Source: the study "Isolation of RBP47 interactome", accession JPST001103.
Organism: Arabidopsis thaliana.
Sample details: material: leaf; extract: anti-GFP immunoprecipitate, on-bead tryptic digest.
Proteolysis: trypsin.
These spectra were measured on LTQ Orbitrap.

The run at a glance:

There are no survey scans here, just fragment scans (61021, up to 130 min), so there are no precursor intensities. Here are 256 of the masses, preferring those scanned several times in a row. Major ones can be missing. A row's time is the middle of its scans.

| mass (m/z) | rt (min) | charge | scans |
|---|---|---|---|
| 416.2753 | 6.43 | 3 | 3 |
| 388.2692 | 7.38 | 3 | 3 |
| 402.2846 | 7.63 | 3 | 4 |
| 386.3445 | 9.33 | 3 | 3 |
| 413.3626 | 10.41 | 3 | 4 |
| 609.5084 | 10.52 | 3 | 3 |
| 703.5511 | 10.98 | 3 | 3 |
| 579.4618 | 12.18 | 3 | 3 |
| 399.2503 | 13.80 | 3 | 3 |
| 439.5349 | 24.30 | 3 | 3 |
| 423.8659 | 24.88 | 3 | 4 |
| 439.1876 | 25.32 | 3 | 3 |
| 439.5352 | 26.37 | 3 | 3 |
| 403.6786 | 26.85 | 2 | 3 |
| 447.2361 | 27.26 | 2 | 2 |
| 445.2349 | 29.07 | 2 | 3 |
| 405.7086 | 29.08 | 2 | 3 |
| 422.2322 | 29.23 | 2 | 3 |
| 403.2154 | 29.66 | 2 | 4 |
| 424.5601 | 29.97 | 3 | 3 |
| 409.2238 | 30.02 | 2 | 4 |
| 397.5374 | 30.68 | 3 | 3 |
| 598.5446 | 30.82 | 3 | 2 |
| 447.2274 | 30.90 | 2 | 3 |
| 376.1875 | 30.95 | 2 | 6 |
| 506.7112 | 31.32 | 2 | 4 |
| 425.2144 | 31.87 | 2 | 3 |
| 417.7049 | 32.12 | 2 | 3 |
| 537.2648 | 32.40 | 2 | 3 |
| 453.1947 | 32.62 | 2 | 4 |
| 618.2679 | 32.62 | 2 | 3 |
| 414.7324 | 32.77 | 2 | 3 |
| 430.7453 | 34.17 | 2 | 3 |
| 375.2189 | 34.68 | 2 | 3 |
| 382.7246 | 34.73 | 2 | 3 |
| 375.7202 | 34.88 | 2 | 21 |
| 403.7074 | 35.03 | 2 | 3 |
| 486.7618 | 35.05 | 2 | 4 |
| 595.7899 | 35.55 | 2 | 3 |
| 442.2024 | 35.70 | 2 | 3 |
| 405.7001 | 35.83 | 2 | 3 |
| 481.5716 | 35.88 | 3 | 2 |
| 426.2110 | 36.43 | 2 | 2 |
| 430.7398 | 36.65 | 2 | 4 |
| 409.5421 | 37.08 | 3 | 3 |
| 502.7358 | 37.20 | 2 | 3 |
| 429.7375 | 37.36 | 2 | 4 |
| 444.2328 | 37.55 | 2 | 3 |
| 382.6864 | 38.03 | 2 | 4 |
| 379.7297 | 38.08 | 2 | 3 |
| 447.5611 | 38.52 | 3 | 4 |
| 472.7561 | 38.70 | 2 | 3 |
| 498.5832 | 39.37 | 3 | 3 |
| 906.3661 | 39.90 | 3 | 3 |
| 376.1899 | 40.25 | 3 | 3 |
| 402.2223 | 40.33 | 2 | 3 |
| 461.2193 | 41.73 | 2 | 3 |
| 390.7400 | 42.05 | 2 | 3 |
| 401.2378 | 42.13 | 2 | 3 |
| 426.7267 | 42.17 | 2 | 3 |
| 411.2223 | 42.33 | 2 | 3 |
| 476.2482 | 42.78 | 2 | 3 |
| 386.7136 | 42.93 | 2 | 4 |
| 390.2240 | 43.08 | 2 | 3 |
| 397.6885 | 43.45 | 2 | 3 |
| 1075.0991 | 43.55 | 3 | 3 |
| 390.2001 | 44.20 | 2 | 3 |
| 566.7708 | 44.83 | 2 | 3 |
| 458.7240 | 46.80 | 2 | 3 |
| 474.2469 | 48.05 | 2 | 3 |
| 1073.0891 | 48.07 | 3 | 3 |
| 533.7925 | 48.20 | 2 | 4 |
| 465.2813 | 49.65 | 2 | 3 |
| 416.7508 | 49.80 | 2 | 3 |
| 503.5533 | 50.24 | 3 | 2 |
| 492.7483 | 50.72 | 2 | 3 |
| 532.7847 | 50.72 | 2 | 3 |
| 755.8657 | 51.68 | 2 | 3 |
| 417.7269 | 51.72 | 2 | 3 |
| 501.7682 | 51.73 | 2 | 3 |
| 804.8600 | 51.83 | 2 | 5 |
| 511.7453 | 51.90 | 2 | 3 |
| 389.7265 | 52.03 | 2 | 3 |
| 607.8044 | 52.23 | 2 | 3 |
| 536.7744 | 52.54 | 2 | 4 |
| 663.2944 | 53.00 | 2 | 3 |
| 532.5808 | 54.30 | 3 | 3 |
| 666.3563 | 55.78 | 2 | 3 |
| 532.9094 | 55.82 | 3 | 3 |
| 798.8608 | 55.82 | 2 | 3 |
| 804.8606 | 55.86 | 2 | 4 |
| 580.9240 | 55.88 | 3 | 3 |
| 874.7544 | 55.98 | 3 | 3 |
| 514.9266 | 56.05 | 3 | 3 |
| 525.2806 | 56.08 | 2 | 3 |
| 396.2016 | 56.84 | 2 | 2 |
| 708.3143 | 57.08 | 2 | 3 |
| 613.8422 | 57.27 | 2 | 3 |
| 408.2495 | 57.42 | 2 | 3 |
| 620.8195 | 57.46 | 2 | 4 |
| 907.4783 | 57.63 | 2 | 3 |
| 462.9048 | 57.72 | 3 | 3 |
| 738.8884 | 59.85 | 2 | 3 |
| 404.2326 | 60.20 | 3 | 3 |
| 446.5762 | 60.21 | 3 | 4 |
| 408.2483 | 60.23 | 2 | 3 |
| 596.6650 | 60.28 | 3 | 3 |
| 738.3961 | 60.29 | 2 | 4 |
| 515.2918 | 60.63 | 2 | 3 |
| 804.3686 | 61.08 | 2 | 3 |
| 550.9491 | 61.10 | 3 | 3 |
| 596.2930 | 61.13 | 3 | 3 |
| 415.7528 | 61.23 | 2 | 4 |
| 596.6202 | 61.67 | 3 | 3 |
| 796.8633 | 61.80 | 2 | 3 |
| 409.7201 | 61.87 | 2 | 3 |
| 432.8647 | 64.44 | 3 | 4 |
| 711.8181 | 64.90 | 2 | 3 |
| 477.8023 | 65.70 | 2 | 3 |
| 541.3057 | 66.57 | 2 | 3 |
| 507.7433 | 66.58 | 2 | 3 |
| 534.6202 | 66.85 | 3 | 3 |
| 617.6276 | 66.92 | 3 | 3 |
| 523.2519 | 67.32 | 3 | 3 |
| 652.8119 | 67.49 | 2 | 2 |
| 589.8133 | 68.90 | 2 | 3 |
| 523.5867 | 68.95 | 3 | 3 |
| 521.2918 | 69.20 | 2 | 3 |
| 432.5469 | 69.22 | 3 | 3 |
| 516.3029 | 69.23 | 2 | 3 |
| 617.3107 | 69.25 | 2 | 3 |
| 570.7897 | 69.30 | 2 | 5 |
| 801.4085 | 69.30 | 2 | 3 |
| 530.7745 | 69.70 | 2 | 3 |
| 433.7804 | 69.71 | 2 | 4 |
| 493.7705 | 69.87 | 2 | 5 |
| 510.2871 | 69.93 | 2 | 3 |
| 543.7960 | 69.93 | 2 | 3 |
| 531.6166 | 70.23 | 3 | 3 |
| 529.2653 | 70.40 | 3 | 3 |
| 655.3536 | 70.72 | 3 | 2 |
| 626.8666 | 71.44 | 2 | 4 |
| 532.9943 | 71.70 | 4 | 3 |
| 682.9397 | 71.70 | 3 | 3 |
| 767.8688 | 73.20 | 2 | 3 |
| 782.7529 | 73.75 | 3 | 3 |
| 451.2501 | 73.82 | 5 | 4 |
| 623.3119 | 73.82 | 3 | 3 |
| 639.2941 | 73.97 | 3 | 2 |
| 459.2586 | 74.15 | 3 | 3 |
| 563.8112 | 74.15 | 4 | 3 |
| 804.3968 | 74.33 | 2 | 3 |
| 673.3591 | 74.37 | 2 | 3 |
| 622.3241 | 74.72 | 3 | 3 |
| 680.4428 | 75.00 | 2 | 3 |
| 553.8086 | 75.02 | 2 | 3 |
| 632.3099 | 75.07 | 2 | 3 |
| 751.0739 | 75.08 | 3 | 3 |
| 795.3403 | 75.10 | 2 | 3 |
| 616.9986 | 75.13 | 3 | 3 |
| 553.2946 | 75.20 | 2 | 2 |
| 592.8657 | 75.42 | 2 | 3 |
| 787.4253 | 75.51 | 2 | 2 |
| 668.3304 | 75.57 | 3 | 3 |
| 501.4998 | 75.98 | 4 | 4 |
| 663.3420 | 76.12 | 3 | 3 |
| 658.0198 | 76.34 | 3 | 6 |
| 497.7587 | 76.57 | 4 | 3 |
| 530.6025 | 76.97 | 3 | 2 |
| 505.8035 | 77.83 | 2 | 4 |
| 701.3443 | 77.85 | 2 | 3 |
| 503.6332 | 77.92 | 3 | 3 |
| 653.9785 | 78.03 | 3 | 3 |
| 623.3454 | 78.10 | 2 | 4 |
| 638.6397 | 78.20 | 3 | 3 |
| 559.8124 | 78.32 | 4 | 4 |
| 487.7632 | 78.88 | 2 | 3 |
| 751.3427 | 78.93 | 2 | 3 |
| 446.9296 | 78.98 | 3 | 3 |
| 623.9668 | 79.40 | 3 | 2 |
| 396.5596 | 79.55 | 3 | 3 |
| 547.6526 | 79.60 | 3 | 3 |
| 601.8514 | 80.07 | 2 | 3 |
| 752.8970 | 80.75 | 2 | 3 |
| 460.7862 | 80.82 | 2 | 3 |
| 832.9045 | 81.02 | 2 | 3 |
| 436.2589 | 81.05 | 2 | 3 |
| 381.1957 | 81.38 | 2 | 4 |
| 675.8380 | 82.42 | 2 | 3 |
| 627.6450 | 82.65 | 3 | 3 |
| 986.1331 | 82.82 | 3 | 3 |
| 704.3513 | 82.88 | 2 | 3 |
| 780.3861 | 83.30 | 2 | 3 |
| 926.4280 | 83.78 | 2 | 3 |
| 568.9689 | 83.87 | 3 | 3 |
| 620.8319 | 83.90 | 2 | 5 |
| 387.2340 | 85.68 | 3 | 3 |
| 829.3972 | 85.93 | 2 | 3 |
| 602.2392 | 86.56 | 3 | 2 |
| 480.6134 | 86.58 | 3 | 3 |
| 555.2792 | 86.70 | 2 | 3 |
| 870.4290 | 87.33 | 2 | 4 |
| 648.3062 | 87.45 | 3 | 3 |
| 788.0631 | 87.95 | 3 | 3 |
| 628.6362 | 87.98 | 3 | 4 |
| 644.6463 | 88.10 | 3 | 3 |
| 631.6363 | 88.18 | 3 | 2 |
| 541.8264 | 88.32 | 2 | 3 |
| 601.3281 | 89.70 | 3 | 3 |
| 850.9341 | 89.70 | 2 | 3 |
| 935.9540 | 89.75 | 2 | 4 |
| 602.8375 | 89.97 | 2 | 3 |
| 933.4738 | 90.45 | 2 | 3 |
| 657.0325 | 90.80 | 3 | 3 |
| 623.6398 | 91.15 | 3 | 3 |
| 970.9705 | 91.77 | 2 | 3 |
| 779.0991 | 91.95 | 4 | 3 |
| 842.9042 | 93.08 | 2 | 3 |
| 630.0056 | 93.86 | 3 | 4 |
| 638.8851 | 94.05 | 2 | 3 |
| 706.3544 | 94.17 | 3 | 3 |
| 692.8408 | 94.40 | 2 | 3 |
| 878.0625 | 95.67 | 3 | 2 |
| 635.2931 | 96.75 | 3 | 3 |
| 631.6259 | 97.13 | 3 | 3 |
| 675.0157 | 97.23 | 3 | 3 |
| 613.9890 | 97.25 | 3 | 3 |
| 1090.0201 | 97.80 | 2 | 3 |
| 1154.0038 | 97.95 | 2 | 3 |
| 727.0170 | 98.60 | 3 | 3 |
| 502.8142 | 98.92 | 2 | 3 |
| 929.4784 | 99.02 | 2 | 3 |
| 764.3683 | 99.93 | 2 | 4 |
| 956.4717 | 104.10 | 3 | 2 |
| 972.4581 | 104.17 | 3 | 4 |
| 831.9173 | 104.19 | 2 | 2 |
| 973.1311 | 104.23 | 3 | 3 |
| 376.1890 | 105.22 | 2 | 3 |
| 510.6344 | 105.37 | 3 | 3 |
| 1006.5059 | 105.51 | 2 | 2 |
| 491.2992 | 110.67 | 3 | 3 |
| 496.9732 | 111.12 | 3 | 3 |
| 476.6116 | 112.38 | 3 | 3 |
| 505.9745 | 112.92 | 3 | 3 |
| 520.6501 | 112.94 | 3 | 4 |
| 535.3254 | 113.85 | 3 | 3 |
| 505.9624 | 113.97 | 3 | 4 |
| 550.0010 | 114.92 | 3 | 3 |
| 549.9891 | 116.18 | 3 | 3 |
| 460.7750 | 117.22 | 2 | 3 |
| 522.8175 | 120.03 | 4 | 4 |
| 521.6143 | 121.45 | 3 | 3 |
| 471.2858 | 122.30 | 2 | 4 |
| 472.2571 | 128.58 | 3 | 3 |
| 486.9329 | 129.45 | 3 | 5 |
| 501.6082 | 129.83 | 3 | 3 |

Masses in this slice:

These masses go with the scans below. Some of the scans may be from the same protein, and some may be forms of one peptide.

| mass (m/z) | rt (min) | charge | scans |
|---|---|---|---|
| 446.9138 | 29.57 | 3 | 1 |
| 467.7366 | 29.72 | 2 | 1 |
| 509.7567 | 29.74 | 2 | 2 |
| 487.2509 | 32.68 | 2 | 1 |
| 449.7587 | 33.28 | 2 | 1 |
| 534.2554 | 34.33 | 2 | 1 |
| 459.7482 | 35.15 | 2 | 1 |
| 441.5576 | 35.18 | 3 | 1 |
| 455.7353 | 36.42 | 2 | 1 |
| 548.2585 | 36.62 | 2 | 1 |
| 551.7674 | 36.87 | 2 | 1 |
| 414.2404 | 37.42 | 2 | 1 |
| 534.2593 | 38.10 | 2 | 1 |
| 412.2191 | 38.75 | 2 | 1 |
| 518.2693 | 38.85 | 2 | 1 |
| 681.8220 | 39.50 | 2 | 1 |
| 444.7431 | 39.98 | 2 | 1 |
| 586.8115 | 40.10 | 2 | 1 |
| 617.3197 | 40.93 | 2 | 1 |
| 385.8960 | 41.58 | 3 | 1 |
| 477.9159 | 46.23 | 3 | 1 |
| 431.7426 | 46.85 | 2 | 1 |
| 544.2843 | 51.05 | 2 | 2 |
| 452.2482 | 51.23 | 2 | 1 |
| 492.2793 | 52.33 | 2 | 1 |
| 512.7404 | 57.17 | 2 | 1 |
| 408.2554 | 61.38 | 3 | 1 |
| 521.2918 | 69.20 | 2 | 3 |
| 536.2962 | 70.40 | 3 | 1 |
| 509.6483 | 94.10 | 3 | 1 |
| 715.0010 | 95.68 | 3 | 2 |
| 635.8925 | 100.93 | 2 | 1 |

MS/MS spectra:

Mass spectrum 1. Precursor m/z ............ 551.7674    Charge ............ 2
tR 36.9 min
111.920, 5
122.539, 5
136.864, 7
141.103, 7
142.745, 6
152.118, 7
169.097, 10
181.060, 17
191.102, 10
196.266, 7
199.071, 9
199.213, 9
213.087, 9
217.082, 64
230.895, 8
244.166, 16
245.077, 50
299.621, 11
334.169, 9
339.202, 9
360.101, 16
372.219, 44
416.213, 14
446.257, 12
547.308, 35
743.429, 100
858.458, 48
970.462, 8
Interpretation: DEDPVTTTPK - 0.99
Source protein: Sister chromatid cohesion protein PDS5 homolog A (PDS5A, B6EUB3)
Peak labels: 244.166 -> y2, 446.257 -> y4, 547.308 -> y5, 743.429 -> y7, 372.219 -> y7(2+), 858.458 -> y8, 245.077 -> b2, 360.101 -> b3, 970.462 -> y9-17, 217.082 -> a2, 213.087 -> DP internal

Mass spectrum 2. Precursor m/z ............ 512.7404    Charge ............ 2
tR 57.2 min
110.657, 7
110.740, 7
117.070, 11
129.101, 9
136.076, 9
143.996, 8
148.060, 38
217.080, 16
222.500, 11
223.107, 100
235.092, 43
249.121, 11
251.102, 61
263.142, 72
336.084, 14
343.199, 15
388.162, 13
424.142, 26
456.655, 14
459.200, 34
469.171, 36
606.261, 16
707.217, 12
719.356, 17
Interpretation: SYHAFLASE - 0.99
Source protein: Large ribosomal subunit protein uL1y (RPL10AB, P59230)
Peak labels: 148.060 -> y1, 235.092 -> y2, 251.102 -> b2, 388.162 -> b3, 459.200 -> b4, 606.261 -> b5, 719.356 -> b6, 217.080 -> y2-18, 223.107 -> a2, 136.076 -> imm Y

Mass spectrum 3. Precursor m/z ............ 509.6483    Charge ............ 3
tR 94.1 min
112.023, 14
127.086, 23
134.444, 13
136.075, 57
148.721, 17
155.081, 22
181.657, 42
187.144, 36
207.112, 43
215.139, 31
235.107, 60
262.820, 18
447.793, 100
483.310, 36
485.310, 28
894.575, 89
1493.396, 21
Interpretation: YAITLAPIAKPLAGK - 0.90
Source protein: H/ACA ribonucleoprotein complex subunit 2-like protein (At5g08180, Q9LEY9)
Peak labels: 485.310 -> y5, 894.575 -> y9, 447.793 -> y9(2+), 483.310 -> y10(2+), 235.107 -> b2, 207.112 -> a2, 187.144 -> IT-28 internal, 215.139 -> IT internal, 136.075 -> imm Y

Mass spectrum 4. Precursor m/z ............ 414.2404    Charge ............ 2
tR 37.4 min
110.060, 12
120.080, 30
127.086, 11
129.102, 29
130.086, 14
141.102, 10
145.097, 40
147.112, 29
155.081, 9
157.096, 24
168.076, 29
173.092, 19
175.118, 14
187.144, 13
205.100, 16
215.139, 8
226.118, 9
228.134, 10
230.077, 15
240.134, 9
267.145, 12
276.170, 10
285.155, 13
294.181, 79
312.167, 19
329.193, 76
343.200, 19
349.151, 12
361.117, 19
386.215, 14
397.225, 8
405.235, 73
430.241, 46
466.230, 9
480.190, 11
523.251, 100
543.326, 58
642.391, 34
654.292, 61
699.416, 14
Interpretation: QGVLTPGR - 0.99
Source protein: Small ribosomal subunit protein eS6y (RPS6B, P51430) (or a close relative)
Peak labels: 175.118 -> y1, 329.193 -> y3, 430.241 -> y4, 543.326 -> y5, 642.391 -> y6, 699.416 -> y7, 285.155 -> b3, 312.167 -> y3-17, 168.076 -> b2-18, 267.145 -> b3-18, 405.235 -> p-18(2+)

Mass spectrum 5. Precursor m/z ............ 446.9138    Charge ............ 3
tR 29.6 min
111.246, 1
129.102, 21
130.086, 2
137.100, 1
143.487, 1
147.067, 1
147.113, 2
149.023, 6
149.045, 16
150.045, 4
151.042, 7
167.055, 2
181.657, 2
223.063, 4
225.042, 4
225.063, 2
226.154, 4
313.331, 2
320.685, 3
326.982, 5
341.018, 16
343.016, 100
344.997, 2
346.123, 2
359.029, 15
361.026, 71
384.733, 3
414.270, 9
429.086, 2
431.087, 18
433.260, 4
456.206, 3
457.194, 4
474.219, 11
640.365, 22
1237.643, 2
Interpretation: KTEDPKPEPAVK - 0.90
Source protein: Protein REDUCED CHLOROPLAST COVERAGE 2 (REC2, F4JKH6)
Peak labels: 147.113 -> y1, 414.270 -> y4, 640.365 -> y6, 320.685 -> y6(2+), 384.733 -> y7(2+), 433.260 -> y8(2+), 474.219 -> b4, 129.102 -> y1-18, 130.086 -> y1-17, 456.206 -> b4-18, 457.194 -> b4-17

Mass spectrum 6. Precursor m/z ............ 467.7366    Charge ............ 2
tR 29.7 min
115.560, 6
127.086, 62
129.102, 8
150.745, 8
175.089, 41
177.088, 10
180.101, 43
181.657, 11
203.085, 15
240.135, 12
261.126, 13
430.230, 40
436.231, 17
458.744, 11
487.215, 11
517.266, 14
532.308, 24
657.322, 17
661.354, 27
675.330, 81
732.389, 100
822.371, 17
Interpretation: AMAETGQVK - 0.90
Source protein: Protein PLASTID TRANSCRIPTIONALLY ACTIVE 12, chloroplastic (PTAC12, F4IHY7)
Peak labels: 532.308 -> y5, 661.354 -> y6, 732.389 -> y7, 203.085 -> b2, 129.102 -> y1-18, 175.089 -> a2

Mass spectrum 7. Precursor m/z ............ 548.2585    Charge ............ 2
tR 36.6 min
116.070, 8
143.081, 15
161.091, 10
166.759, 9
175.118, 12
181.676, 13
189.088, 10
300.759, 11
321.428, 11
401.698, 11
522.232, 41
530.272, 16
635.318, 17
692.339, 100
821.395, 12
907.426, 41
Interpretation: STSQGIMTDR - 0.99
Source protein: Small ribosomal subunit protein uS8c (rps8, P56801)
Peak labels: 175.118 -> y1, 522.232 -> y4, 635.318 -> y5, 692.339 -> y6, 907.426 -> y8, 189.088 -> b2, 401.698 -> y7-18(2+), 161.091 -> a2

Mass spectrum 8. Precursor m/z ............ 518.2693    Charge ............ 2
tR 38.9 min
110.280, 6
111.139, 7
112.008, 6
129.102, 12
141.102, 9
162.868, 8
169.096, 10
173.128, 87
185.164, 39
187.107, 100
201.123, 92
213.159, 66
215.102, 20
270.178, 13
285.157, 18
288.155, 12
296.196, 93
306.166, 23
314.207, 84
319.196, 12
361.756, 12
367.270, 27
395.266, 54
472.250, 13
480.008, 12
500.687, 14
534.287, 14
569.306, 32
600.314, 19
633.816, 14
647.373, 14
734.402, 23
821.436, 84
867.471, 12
Interpretation: DVSSLSQATK - 0.99
Source protein: hypothetical protein (AT9943_LOCUS21765, A0A7G2FJE9)
Peak labels: 319.196 -> y3, 534.287 -> y5, 647.373 -> y6, 734.402 -> y7, 821.436 -> y8, 215.102 -> b2, 129.102 -> y1-18, 187.107 -> a2, 288.155 -> SSL internal

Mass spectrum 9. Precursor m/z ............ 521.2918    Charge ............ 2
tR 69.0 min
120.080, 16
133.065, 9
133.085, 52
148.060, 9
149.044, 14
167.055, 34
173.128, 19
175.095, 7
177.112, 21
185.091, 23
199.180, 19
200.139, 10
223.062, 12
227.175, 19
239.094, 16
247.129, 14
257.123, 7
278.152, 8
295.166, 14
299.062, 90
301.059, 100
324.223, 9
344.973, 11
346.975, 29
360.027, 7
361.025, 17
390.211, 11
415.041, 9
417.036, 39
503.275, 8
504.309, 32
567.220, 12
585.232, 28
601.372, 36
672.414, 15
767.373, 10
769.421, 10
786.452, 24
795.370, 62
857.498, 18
Interpretation: (ac)-AAANAPIIMK - 0.90
Source protein: Clathrin heavy chain 1 (CHC1, Q0WNJ6)
Peak labels: 278.152 -> y2, 601.372 -> y5, 672.414 -> y6, 786.452 -> y7, 185.091 -> b2, 769.421 -> y7-17

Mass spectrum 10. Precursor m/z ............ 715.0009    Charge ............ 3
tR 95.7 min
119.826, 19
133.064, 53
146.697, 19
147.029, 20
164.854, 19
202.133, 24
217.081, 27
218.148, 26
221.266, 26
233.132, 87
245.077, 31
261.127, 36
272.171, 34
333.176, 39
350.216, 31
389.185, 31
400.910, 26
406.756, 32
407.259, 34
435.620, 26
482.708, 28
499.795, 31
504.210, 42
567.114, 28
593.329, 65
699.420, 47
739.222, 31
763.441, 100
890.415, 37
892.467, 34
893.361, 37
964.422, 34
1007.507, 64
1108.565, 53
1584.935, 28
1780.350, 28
Interpretation: M(ox)LPQYDEAATDEGIFLDAK - 0.99
Source protein: SART-1 family protein DOT2 (DOT2, Q9LFE0)
Peak labels: 218.148 -> y2, 333.176 -> y3, 593.329 -> y5, 763.441 -> y7, 892.467 -> y8, 1007.507 -> y9, 1108.565 -> y10, 261.127 -> b2, 893.361 -> b7, 964.422 -> b8, 233.132 -> a2, 217.081 -> TD internal, 245.077 -> DE internal, 389.185 -> PQY internal, 504.210 -> PQYD internal

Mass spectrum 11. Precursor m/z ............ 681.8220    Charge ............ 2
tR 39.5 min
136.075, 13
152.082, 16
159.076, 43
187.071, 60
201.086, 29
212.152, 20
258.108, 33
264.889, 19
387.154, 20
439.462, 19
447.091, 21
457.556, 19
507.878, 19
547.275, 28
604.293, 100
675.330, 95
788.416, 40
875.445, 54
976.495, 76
Interpretation: DAAETSLAGPSSEK - 0.99
Source protein: Ribosomal RNA processing protein 1 homolog (AXX17_At5g20560, A0A178U9N3)
Peak labels: 547.275 -> y5, 604.293 -> y6, 675.330 -> y7, 788.416 -> y8, 875.445 -> y9, 976.495 -> y10, 187.071 -> b2, 258.108 -> b3, 387.154 -> b4, 159.076 -> a2, 201.086 -> AE internal

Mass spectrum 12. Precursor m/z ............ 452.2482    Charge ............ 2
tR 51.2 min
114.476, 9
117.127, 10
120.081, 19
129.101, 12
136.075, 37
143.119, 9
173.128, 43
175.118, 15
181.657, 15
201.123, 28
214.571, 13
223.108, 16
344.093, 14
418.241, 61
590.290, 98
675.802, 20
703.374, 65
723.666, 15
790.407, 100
Interpretation: ISIGDVGSR - 0.95
Source protein: AP-3 complex subunit beta (PAT2, F4IWW1)
Peak labels: 175.118 -> y1, 418.241 -> y4, 590.290 -> y6, 703.374 -> y7, 790.407 -> y8, 201.123 -> b2, 173.128 -> a2

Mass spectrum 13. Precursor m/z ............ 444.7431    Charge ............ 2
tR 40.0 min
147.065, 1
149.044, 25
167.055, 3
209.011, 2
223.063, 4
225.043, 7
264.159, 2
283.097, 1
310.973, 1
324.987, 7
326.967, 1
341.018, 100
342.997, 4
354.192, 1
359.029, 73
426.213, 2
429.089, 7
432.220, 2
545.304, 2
Interpretation: ETIIQER - 0.90
Source protein: SWI/SNF complex subunit SWI3A (SWI3A, Q8W475)
Peak labels: 432.220 -> y3, 545.304 -> y4

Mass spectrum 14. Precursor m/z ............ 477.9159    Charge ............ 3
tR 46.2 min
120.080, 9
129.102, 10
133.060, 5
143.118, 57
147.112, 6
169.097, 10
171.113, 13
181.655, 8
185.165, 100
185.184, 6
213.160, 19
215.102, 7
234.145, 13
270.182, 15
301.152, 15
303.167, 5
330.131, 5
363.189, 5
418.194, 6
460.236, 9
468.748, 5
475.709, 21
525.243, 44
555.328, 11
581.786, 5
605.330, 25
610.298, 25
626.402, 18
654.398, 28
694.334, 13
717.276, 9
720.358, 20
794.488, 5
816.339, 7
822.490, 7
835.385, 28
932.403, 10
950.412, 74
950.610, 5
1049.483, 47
Interpretation: LVGIVDDDGGKESK - 0.99
Source protein: SART-1 family protein DOT2 (DOT2, Q9LFE0)
Peak labels: 147.112 -> y1, 234.145 -> y2, 363.189 -> y3, 605.330 -> y6, 303.167 -> y6(2+), 720.358 -> y7, 835.385 -> y8, 418.194 -> y8(2+), 950.412 -> y9, 475.709 -> y9(2+), 1049.483 -> y10, 525.243 -> y10(2+), 581.786 -> y11(2+), 610.298 -> y12(2+), 213.160 -> b2, 270.182 -> b3, 129.102 -> y1-18, 932.403 -> y9-18, 185.165 -> a2, 143.118 -> GI-28 internal, 171.113 -> GI internal, 215.102 -> VD internal, 330.131 -> VDD internal

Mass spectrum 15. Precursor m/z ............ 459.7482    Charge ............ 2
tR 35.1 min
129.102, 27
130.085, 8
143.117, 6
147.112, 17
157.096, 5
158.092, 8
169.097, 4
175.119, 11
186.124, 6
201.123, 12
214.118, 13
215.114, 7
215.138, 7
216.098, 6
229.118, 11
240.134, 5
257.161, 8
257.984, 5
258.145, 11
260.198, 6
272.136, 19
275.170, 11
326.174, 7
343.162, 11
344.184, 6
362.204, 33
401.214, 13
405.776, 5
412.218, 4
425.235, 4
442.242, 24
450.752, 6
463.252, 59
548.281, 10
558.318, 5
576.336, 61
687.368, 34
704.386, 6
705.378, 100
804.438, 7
Interpretation: GGVELTSQK - 0.99
Source protein: Pectinesterase/pectinesterase inhibitor 3 (PME3, O49006)
Peak labels: 147.112 -> y1, 275.170 -> y2, 362.204 -> y3, 463.252 -> y4, 576.336 -> y5, 705.378 -> y6, 804.438 -> y7, 214.118 -> b3, 343.162 -> b4, 129.102 -> y1-18, 130.085 -> y1-17, 257.161 -> y2-18, 258.145 -> y2-17, 558.318 -> y5-18, 687.368 -> y6-18, 344.184 -> y6-18(2+), 186.124 -> a3, 157.096 -> GV internal, 201.123 -> VE-28 internal, 215.138 -> LT internal, 216.098 -> SQ internal, 229.118 -> VE internal

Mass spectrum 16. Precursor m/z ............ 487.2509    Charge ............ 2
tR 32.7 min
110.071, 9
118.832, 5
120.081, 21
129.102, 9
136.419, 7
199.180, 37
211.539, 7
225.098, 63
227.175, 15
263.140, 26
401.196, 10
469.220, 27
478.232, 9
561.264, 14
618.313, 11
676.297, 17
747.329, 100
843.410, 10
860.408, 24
Interpretation: ILADQEER - 0.95
Source protein: SWI/SNF complex subunit SWI3A (SWI3A, Q8W475)
Peak labels: 561.264 -> y4, 676.297 -> y5, 747.329 -> y6, 860.408 -> y7, 227.175 -> b2, 199.180 -> a2

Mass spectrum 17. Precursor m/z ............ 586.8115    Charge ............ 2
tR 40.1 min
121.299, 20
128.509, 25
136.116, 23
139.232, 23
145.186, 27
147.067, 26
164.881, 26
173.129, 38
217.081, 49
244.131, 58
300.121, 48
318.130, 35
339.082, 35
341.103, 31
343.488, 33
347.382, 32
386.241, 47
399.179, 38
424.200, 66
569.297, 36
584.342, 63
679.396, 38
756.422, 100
Interpretation: SETVTAPTPAAK - 0.90
Source protein: G-patch domain-containing protein (Q9FNN4)
Peak labels: 386.241 -> y4, 584.342 -> y6, 756.422 -> y8, 217.081 -> b2, 318.130 -> b3, 300.121 -> b3-18

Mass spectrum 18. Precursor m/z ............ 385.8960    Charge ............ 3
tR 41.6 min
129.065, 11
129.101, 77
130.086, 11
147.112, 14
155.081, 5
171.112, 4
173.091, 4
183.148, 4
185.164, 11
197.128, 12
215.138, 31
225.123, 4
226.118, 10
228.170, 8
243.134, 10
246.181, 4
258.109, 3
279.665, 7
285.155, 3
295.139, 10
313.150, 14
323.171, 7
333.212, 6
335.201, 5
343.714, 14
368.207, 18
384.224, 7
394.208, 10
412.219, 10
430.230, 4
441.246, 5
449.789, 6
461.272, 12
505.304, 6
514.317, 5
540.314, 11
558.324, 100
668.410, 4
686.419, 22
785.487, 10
Interpretation: GAELVKPGASVK - 0.99
Peak labels: 147.112 -> y1, 246.181 -> y2, 333.212 -> y3, 461.272 -> y5, 558.324 -> y6, 279.665 -> y6(2+), 686.419 -> y7, 343.714 -> y7(2+), 785.487 -> y8, 449.789 -> y9(2+), 129.065 -> b2, 258.109 -> b3, 129.101 -> y1-18, 130.086 -> y1-17, 228.170 -> y2-18, 540.314 -> y6-18, 668.410 -> y7-18, 335.201 -> y7-17(2+), 505.304 -> y10-18(2+), 368.207 -> b8-17(2+), 155.081 -> PG internal, 215.138 -> EL-28 internal, 225.123 -> EL-18 internal, 226.118 -> PGA internal, 243.134 -> EL internal, 313.150 -> PGAS internal, 412.219 -> PGASV internal

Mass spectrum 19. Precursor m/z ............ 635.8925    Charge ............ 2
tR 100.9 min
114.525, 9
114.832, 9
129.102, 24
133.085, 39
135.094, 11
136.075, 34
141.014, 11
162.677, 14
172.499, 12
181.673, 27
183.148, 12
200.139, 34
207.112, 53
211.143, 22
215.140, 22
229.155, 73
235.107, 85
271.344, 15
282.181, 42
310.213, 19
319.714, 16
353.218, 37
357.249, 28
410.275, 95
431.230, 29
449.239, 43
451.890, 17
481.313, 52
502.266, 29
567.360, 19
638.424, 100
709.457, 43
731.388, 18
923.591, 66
Relative to scan 3, the neutral mass is about 256.15 Da lighter. Recurring here: scan 3's b2. Moved by the same mass, divided by the ion's charge: scan 3's y5 to 229.155 (y2 here), y9 to 638.424 (y6 here), y9(2+) to 319.714 (y6(2+) here).
Interpretation: YAITLAPIAKPL - 0.99
Source protein: H/ACA ribonucleoprotein complex subunit 2-like protein (At5g08180, Q9LEY9)
Peak labels: 229.155 -> y2, 357.249 -> y3, 638.424 -> y6, 319.714 -> y6(2+), 709.457 -> y7, 923.591 -> y9, 235.107 -> b2, 449.239 -> b4, 211.143 -> y2-18, 410.275 -> y4-18, 431.230 -> b4-18, 207.112 -> a2, 200.139 -> AK internal, 215.140 -> IT internal, 282.181 -> LAP internal, 353.218 -> APIA internal, 136.075 -> imm Y

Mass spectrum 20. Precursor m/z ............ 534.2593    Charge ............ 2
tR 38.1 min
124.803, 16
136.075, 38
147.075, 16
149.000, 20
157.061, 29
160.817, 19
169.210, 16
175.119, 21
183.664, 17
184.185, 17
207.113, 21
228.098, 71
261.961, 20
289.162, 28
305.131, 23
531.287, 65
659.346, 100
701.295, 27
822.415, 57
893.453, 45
Interpretation: SSAYQIEGGR - 0.99
Source protein: Myrosinase 2 (TGG2, Q9C5C2)
Peak labels: 175.119 -> y1, 289.162 -> y3, 531.287 -> y5, 659.346 -> y6, 822.415 -> y7, 893.453 -> y8, 157.061 -> b2-18, 228.098 -> b3-18, 147.075 -> a2, 136.075 -> imm Y

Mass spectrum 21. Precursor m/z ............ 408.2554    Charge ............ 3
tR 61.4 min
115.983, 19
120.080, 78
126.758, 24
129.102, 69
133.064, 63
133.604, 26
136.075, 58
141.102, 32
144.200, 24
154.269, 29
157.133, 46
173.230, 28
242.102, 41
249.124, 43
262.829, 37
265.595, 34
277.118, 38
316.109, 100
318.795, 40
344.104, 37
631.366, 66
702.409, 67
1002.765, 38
Interpretation: no confident match

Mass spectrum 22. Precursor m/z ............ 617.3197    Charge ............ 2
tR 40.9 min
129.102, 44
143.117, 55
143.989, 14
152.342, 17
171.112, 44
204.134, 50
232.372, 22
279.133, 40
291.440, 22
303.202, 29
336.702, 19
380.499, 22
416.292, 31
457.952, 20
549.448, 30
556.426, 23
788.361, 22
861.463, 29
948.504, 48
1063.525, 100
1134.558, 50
Interpretation: VADSSEQTLVGK - 0.99
Source protein: AP-3 complex subunit beta (PAT2, F4IWW1)
Peak labels: 204.134 -> y2, 303.202 -> y3, 416.292 -> y4, 861.463 -> y8, 948.504 -> y9, 1063.525 -> y10, 1134.558 -> y11, 171.112 -> b2, 129.102 -> y1-18, 143.117 -> a2

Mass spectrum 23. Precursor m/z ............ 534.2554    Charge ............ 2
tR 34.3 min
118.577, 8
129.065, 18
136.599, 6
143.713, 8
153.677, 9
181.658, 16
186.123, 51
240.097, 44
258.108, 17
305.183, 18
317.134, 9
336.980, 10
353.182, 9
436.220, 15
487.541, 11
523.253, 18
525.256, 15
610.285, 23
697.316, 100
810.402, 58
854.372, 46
Interpretation: EQISSSMGTK - 0.99
Source protein: Calponin-like domain protein (At1g20970, F4HWC3)
Peak labels: 305.183 -> y3, 436.220 -> y4, 523.253 -> y5, 610.285 -> y6, 697.316 -> y7, 810.402 -> y8, 258.108 -> b2, 240.097 -> b2-18, 353.182 -> b3-18

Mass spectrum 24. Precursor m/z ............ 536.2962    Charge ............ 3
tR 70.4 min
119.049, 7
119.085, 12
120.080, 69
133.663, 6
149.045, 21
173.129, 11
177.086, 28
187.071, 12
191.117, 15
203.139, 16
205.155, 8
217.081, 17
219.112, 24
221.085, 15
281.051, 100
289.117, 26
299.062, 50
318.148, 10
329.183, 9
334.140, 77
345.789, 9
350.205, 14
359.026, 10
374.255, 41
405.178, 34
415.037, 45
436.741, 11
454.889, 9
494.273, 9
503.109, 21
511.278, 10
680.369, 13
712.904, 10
Interpretation: unidentified

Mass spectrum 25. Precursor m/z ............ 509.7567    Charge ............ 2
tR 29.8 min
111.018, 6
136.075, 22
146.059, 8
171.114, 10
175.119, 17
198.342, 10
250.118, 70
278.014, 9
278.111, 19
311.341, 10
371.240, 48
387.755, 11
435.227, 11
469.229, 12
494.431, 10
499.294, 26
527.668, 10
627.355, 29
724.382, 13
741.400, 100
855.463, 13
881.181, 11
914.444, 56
Interpretation: NYNQQPVR - 0.99
Source protein: Uncharacterized protein AT4g32610 (F4D11.190, O65538)
Peak labels: 175.119 -> y1, 371.240 -> y3, 499.294 -> y4, 627.355 -> y5, 741.400 -> y6, 278.111 -> b2, 724.382 -> y6-17, 250.118 -> a2, 136.075 -> imm Y

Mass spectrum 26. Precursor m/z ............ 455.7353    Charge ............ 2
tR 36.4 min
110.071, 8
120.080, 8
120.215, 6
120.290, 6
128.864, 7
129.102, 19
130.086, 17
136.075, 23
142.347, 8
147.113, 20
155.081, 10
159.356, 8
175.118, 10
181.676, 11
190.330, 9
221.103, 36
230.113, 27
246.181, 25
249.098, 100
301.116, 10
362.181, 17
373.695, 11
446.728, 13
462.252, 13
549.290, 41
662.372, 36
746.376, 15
Interpretation: (pyro)-QHISSEVK - 0.99
Source protein: Calponin-like domain protein (At1g20970, F4HWC3)
Peak labels: 147.113 -> y1, 246.181 -> y2, 462.252 -> y4, 549.290 -> y5, 662.372 -> y6, 249.098 -> b2, 362.181 -> b3, 129.102 -> y1-18, 130.086 -> y1-17, 221.103 -> a2, 446.728 -> p-18(2+), 110.071 -> imm H

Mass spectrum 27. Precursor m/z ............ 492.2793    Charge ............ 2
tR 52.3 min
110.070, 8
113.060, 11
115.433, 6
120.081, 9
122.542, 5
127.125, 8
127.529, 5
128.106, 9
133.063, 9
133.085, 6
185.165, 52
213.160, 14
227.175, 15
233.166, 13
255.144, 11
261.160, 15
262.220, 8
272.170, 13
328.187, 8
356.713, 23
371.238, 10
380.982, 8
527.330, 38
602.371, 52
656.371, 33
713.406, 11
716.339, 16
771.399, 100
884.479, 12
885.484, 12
Interpretation: VLDEGVVPR - 0.99
Source protein: Probable N-acetyl-gamma-glutamyl-phosphate reductase, chloroplastic (At2g19940, Q93Z70)
Peak labels: 272.170 -> y2, 371.238 -> y3, 527.330 -> y5, 656.371 -> y6, 771.399 -> y7, 884.479 -> y8, 213.160 -> b2, 328.187 -> b3, 255.144 -> y2-17, 185.165 -> a2, 885.484 -> y8 isotope

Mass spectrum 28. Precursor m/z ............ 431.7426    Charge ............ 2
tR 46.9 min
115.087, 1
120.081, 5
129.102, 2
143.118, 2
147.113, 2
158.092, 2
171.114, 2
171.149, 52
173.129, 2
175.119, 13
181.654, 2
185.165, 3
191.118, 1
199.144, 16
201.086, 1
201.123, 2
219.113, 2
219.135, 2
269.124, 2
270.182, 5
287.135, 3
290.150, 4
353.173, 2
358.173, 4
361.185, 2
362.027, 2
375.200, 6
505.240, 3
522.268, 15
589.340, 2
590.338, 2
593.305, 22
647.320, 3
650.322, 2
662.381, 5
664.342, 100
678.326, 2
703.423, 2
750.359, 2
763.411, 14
Interpretation: VVAAFAER - 0.99
Source protein: Clathrin heavy chain 1 (CHC1, Q0WNJ6) (or a close relative)
Peak labels: 175.119 -> y1, 375.200 -> y3, 522.268 -> y4, 593.305 -> y5, 664.342 -> y6, 763.411 -> y7, 199.144 -> b2, 270.182 -> b3, 158.092 -> y1-17, 287.135 -> y2-17, 358.173 -> y3-17, 505.240 -> y4-17, 647.320 -> y6-17, 171.149 -> a2, 143.118 -> VA-28 internal, 171.114 -> VA internal, 191.118 -> AF-28 internal, 201.086 -> AE internal, 219.113 -> AF internal, 290.150 -> AAF internal, 361.185 -> AAFA internal, 120.081 -> imm F

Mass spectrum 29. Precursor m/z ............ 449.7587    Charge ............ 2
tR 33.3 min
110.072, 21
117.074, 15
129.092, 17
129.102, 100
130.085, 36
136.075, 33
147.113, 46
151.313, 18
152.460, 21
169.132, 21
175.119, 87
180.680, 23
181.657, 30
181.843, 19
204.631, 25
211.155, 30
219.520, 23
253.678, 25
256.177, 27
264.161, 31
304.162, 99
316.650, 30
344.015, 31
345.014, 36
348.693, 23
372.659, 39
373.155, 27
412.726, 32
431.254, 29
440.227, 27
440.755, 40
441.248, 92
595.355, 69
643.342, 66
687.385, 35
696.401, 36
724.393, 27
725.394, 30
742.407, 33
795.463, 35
Interpretation: RVPLEER - 0.80
Source protein: DEAD-box ATP-dependent RNA helicase 18 (RH18, Q9FLB0), if the peptide is right
Peak labels: 175.119 -> y1, 304.162 -> y2, 643.342 -> y5, 742.407 -> y6, 256.177 -> b2, 595.355 -> b5, 724.393 -> b6, 696.401 -> a6, 440.755 -> p-18(2+), 441.248 -> p-17(2+)

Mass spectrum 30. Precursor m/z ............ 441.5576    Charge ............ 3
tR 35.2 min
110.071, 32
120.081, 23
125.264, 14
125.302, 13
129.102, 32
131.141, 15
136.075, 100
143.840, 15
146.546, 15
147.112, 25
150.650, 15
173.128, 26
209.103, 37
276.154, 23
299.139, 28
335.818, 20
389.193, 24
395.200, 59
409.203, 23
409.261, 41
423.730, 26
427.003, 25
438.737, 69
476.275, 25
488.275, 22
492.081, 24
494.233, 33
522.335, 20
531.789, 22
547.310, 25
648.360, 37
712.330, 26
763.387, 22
Interpretation: AHTTTYTATVEK - 0.99
Source protein: Exocyst complex component SEC8 (SEC8, Q93YU5)
Peak labels: 147.112 -> y1, 276.154 -> y2, 476.275 -> y4, 547.310 -> y5, 648.360 -> y6, 209.103 -> b2, 129.102 -> y1-18, 494.233 -> b5-18, 110.071 -> imm H, 136.075 -> imm Y

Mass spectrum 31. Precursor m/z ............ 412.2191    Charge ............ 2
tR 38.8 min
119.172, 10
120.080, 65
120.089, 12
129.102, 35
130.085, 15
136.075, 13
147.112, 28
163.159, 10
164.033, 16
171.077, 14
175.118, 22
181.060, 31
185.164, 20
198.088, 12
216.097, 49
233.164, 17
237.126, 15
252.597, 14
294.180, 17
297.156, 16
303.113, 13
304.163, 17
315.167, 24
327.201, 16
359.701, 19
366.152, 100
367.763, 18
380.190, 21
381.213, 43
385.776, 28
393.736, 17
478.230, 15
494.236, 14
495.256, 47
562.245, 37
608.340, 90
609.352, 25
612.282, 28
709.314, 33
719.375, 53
Interpretation: SQLNSFK - 0.98
Source protein: Dihydrolipoyllysine-residue acetyltransferase component 3 of pyruvate dehydrogenase complex, mitochondrial (At1g54220, Q5M729)
Peak labels: 147.112 -> y1, 294.180 -> y2, 381.213 -> y3, 495.256 -> y4, 608.340 -> y5, 216.097 -> b2, 129.102 -> y1-18, 130.085 -> y1-17, 478.230 -> y4-17, 719.375 -> y6-17, 359.701 -> y6-18(2+), 198.088 -> b2-18, 297.156 -> LNS-18 internal, 315.167 -> LNS internal, 120.080 -> imm F

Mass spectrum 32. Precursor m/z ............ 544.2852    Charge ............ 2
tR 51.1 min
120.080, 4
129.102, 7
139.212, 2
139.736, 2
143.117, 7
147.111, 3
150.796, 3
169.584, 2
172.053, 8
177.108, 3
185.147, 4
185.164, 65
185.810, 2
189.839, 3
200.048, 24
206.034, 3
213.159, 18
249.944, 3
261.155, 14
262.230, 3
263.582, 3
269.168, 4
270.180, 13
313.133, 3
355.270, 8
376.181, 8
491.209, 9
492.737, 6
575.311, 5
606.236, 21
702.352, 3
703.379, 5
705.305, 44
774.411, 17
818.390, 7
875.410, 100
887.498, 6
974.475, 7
Compared with scan 14, the neutral mass is about 344.17 Da lighter. Recurring here: that scan's b2, b3 and y1. Moved by the same mass: scan 14's y6 to 261.155 (y3 here), y7 to 376.181 (y4 here), y8 to 491.209 (y5 here), y9 to 606.236 (y6 here), y10 to 705.305 (y7 here).
Interpretation: LVGIVDDDGGK - 0.99
Source protein: SART-1 family protein DOT2 (DOT2, Q9LFE0)
Peak labels: 147.111 -> y1, 261.155 -> y3, 376.181 -> y4, 491.209 -> y5, 606.236 -> y6, 705.305 -> y7, 818.390 -> y8, 875.410 -> y9, 974.475 -> y10, 213.159 -> b2, 270.180 -> b3, 129.102 -> y1-18, 185.164 -> a2

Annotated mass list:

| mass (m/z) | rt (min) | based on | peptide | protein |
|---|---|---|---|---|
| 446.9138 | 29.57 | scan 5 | KTEDPKPEPAVK | REC2 |
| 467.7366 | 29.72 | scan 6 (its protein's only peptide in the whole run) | AMAETGQVK | PTAC12 (rests on one peptide) |
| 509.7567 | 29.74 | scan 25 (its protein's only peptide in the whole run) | NYNQQPVR | F4D11.190 (rests on one peptide) |
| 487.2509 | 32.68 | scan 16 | ILADQEER | SWI3A |
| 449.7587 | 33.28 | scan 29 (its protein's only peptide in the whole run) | RVPLEER (uncertain) | RH18, if the peptide is right (rests on one peptide) |
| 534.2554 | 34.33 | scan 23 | EQISSSMGTK | Calponin-like domain protein (F4HWC3) |
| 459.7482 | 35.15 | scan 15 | GGVELTSQK | PME3 |
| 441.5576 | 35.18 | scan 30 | AHTTTYTATVEK | SEC8 |
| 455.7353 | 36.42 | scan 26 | (pyro)-QHISSEVK | Calponin-like domain protein (F4HWC3) |
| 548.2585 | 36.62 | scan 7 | STSQGIMTDR | rps8 |
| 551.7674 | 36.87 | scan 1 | DEDPVTTTPK | PDS5A |
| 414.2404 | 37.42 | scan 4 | QGVLTPGR | RPS6B (or a close relative) |
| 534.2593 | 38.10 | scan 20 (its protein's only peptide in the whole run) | SSAYQIEGGR | TGG2 (rests on one peptide) |
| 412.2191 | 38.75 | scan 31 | SQLNSFK | At1g54220 |
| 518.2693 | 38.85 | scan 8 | DVSSLSQATK | hypothetical protein (A0A7G2FJE9) |
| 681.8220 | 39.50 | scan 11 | DAAETSLAGPSSEK | Ribosomal RNA processing protein 1 homolog (A0A178U9N3) |
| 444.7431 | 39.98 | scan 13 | ETIIQER | SWI3A |
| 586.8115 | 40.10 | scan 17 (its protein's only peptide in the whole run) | SETVTAPTPAAK | G-patch domain-containing protein (Q9FNN4) (rests on one peptide) |
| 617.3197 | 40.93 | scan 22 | VADSSEQTLVGK | PAT2 |
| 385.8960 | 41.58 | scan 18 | GAELVKPGASVK | - |
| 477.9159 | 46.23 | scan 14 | LVGIVDDDGGKESK | DOT2 |
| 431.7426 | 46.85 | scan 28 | VVAAFAER | CHC1 (or a close relative) |
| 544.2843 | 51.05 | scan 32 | LVGIVDDDGGK | DOT2 |
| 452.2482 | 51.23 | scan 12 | ISIGDVGSR | PAT2 |
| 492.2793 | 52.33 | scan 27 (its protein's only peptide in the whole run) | VLDEGVVPR | At2g19940 (rests on one peptide) |
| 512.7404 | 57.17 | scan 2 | SYHAFLASE | RPL10AB |
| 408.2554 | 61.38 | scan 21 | unlabelled | - |
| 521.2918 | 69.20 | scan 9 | (ac)-AAANAPIIMK | CHC1 |
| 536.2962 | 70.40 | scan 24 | unlabelled | - |
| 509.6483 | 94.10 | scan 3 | YAITLAPIAKPLAGK | At5g08180 |
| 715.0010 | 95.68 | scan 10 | M(ox)LPQYDEAATDEGIFLDAK | DOT2 |
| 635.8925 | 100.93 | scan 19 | YAITLAPIAKPL | At5g08180 |

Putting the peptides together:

- Scans 3 and 19: 2 peptides of H/ACA ribonucleoprotein complex subunit 2-like protein (At5g08180, Q9LEY9). These scans cover residues 18-32 of its 156 residues.
- Scans 9 and 28: 2 peptides of Clathrin heavy chain 1 (CHC1, Q0WNJ6). These scans cover residues 2-11 and 501-508 of its 1705 residues. 1 of the peptides could also come from a close relative.
- Scans 10, 14 and 32: 3 peptides of SART-1 family protein DOT2 (DOT2, Q9LFE0). These scans cover residues 326-344 and 658-671 of its 820 residues.
- Scans 12 and 22: 2 peptides of AP-3 complex subunit beta (PAT2, F4IWW1). These scans cover residues 827-835 and 897-908 of its 1115 residues.
- Scans 13 and 16: 2 peptides of SWI/SNF complex subunit SWI3A (SWI3A, Q8W475). These scans cover residues 434-441 and 484-490 of its 512 residues.
- Scans 23 and 26: 2 peptides of Calponin-like domain protein (At1g20970, F4HWC3). These scans cover residues 427-434 and 913-922 of its 1364 residues.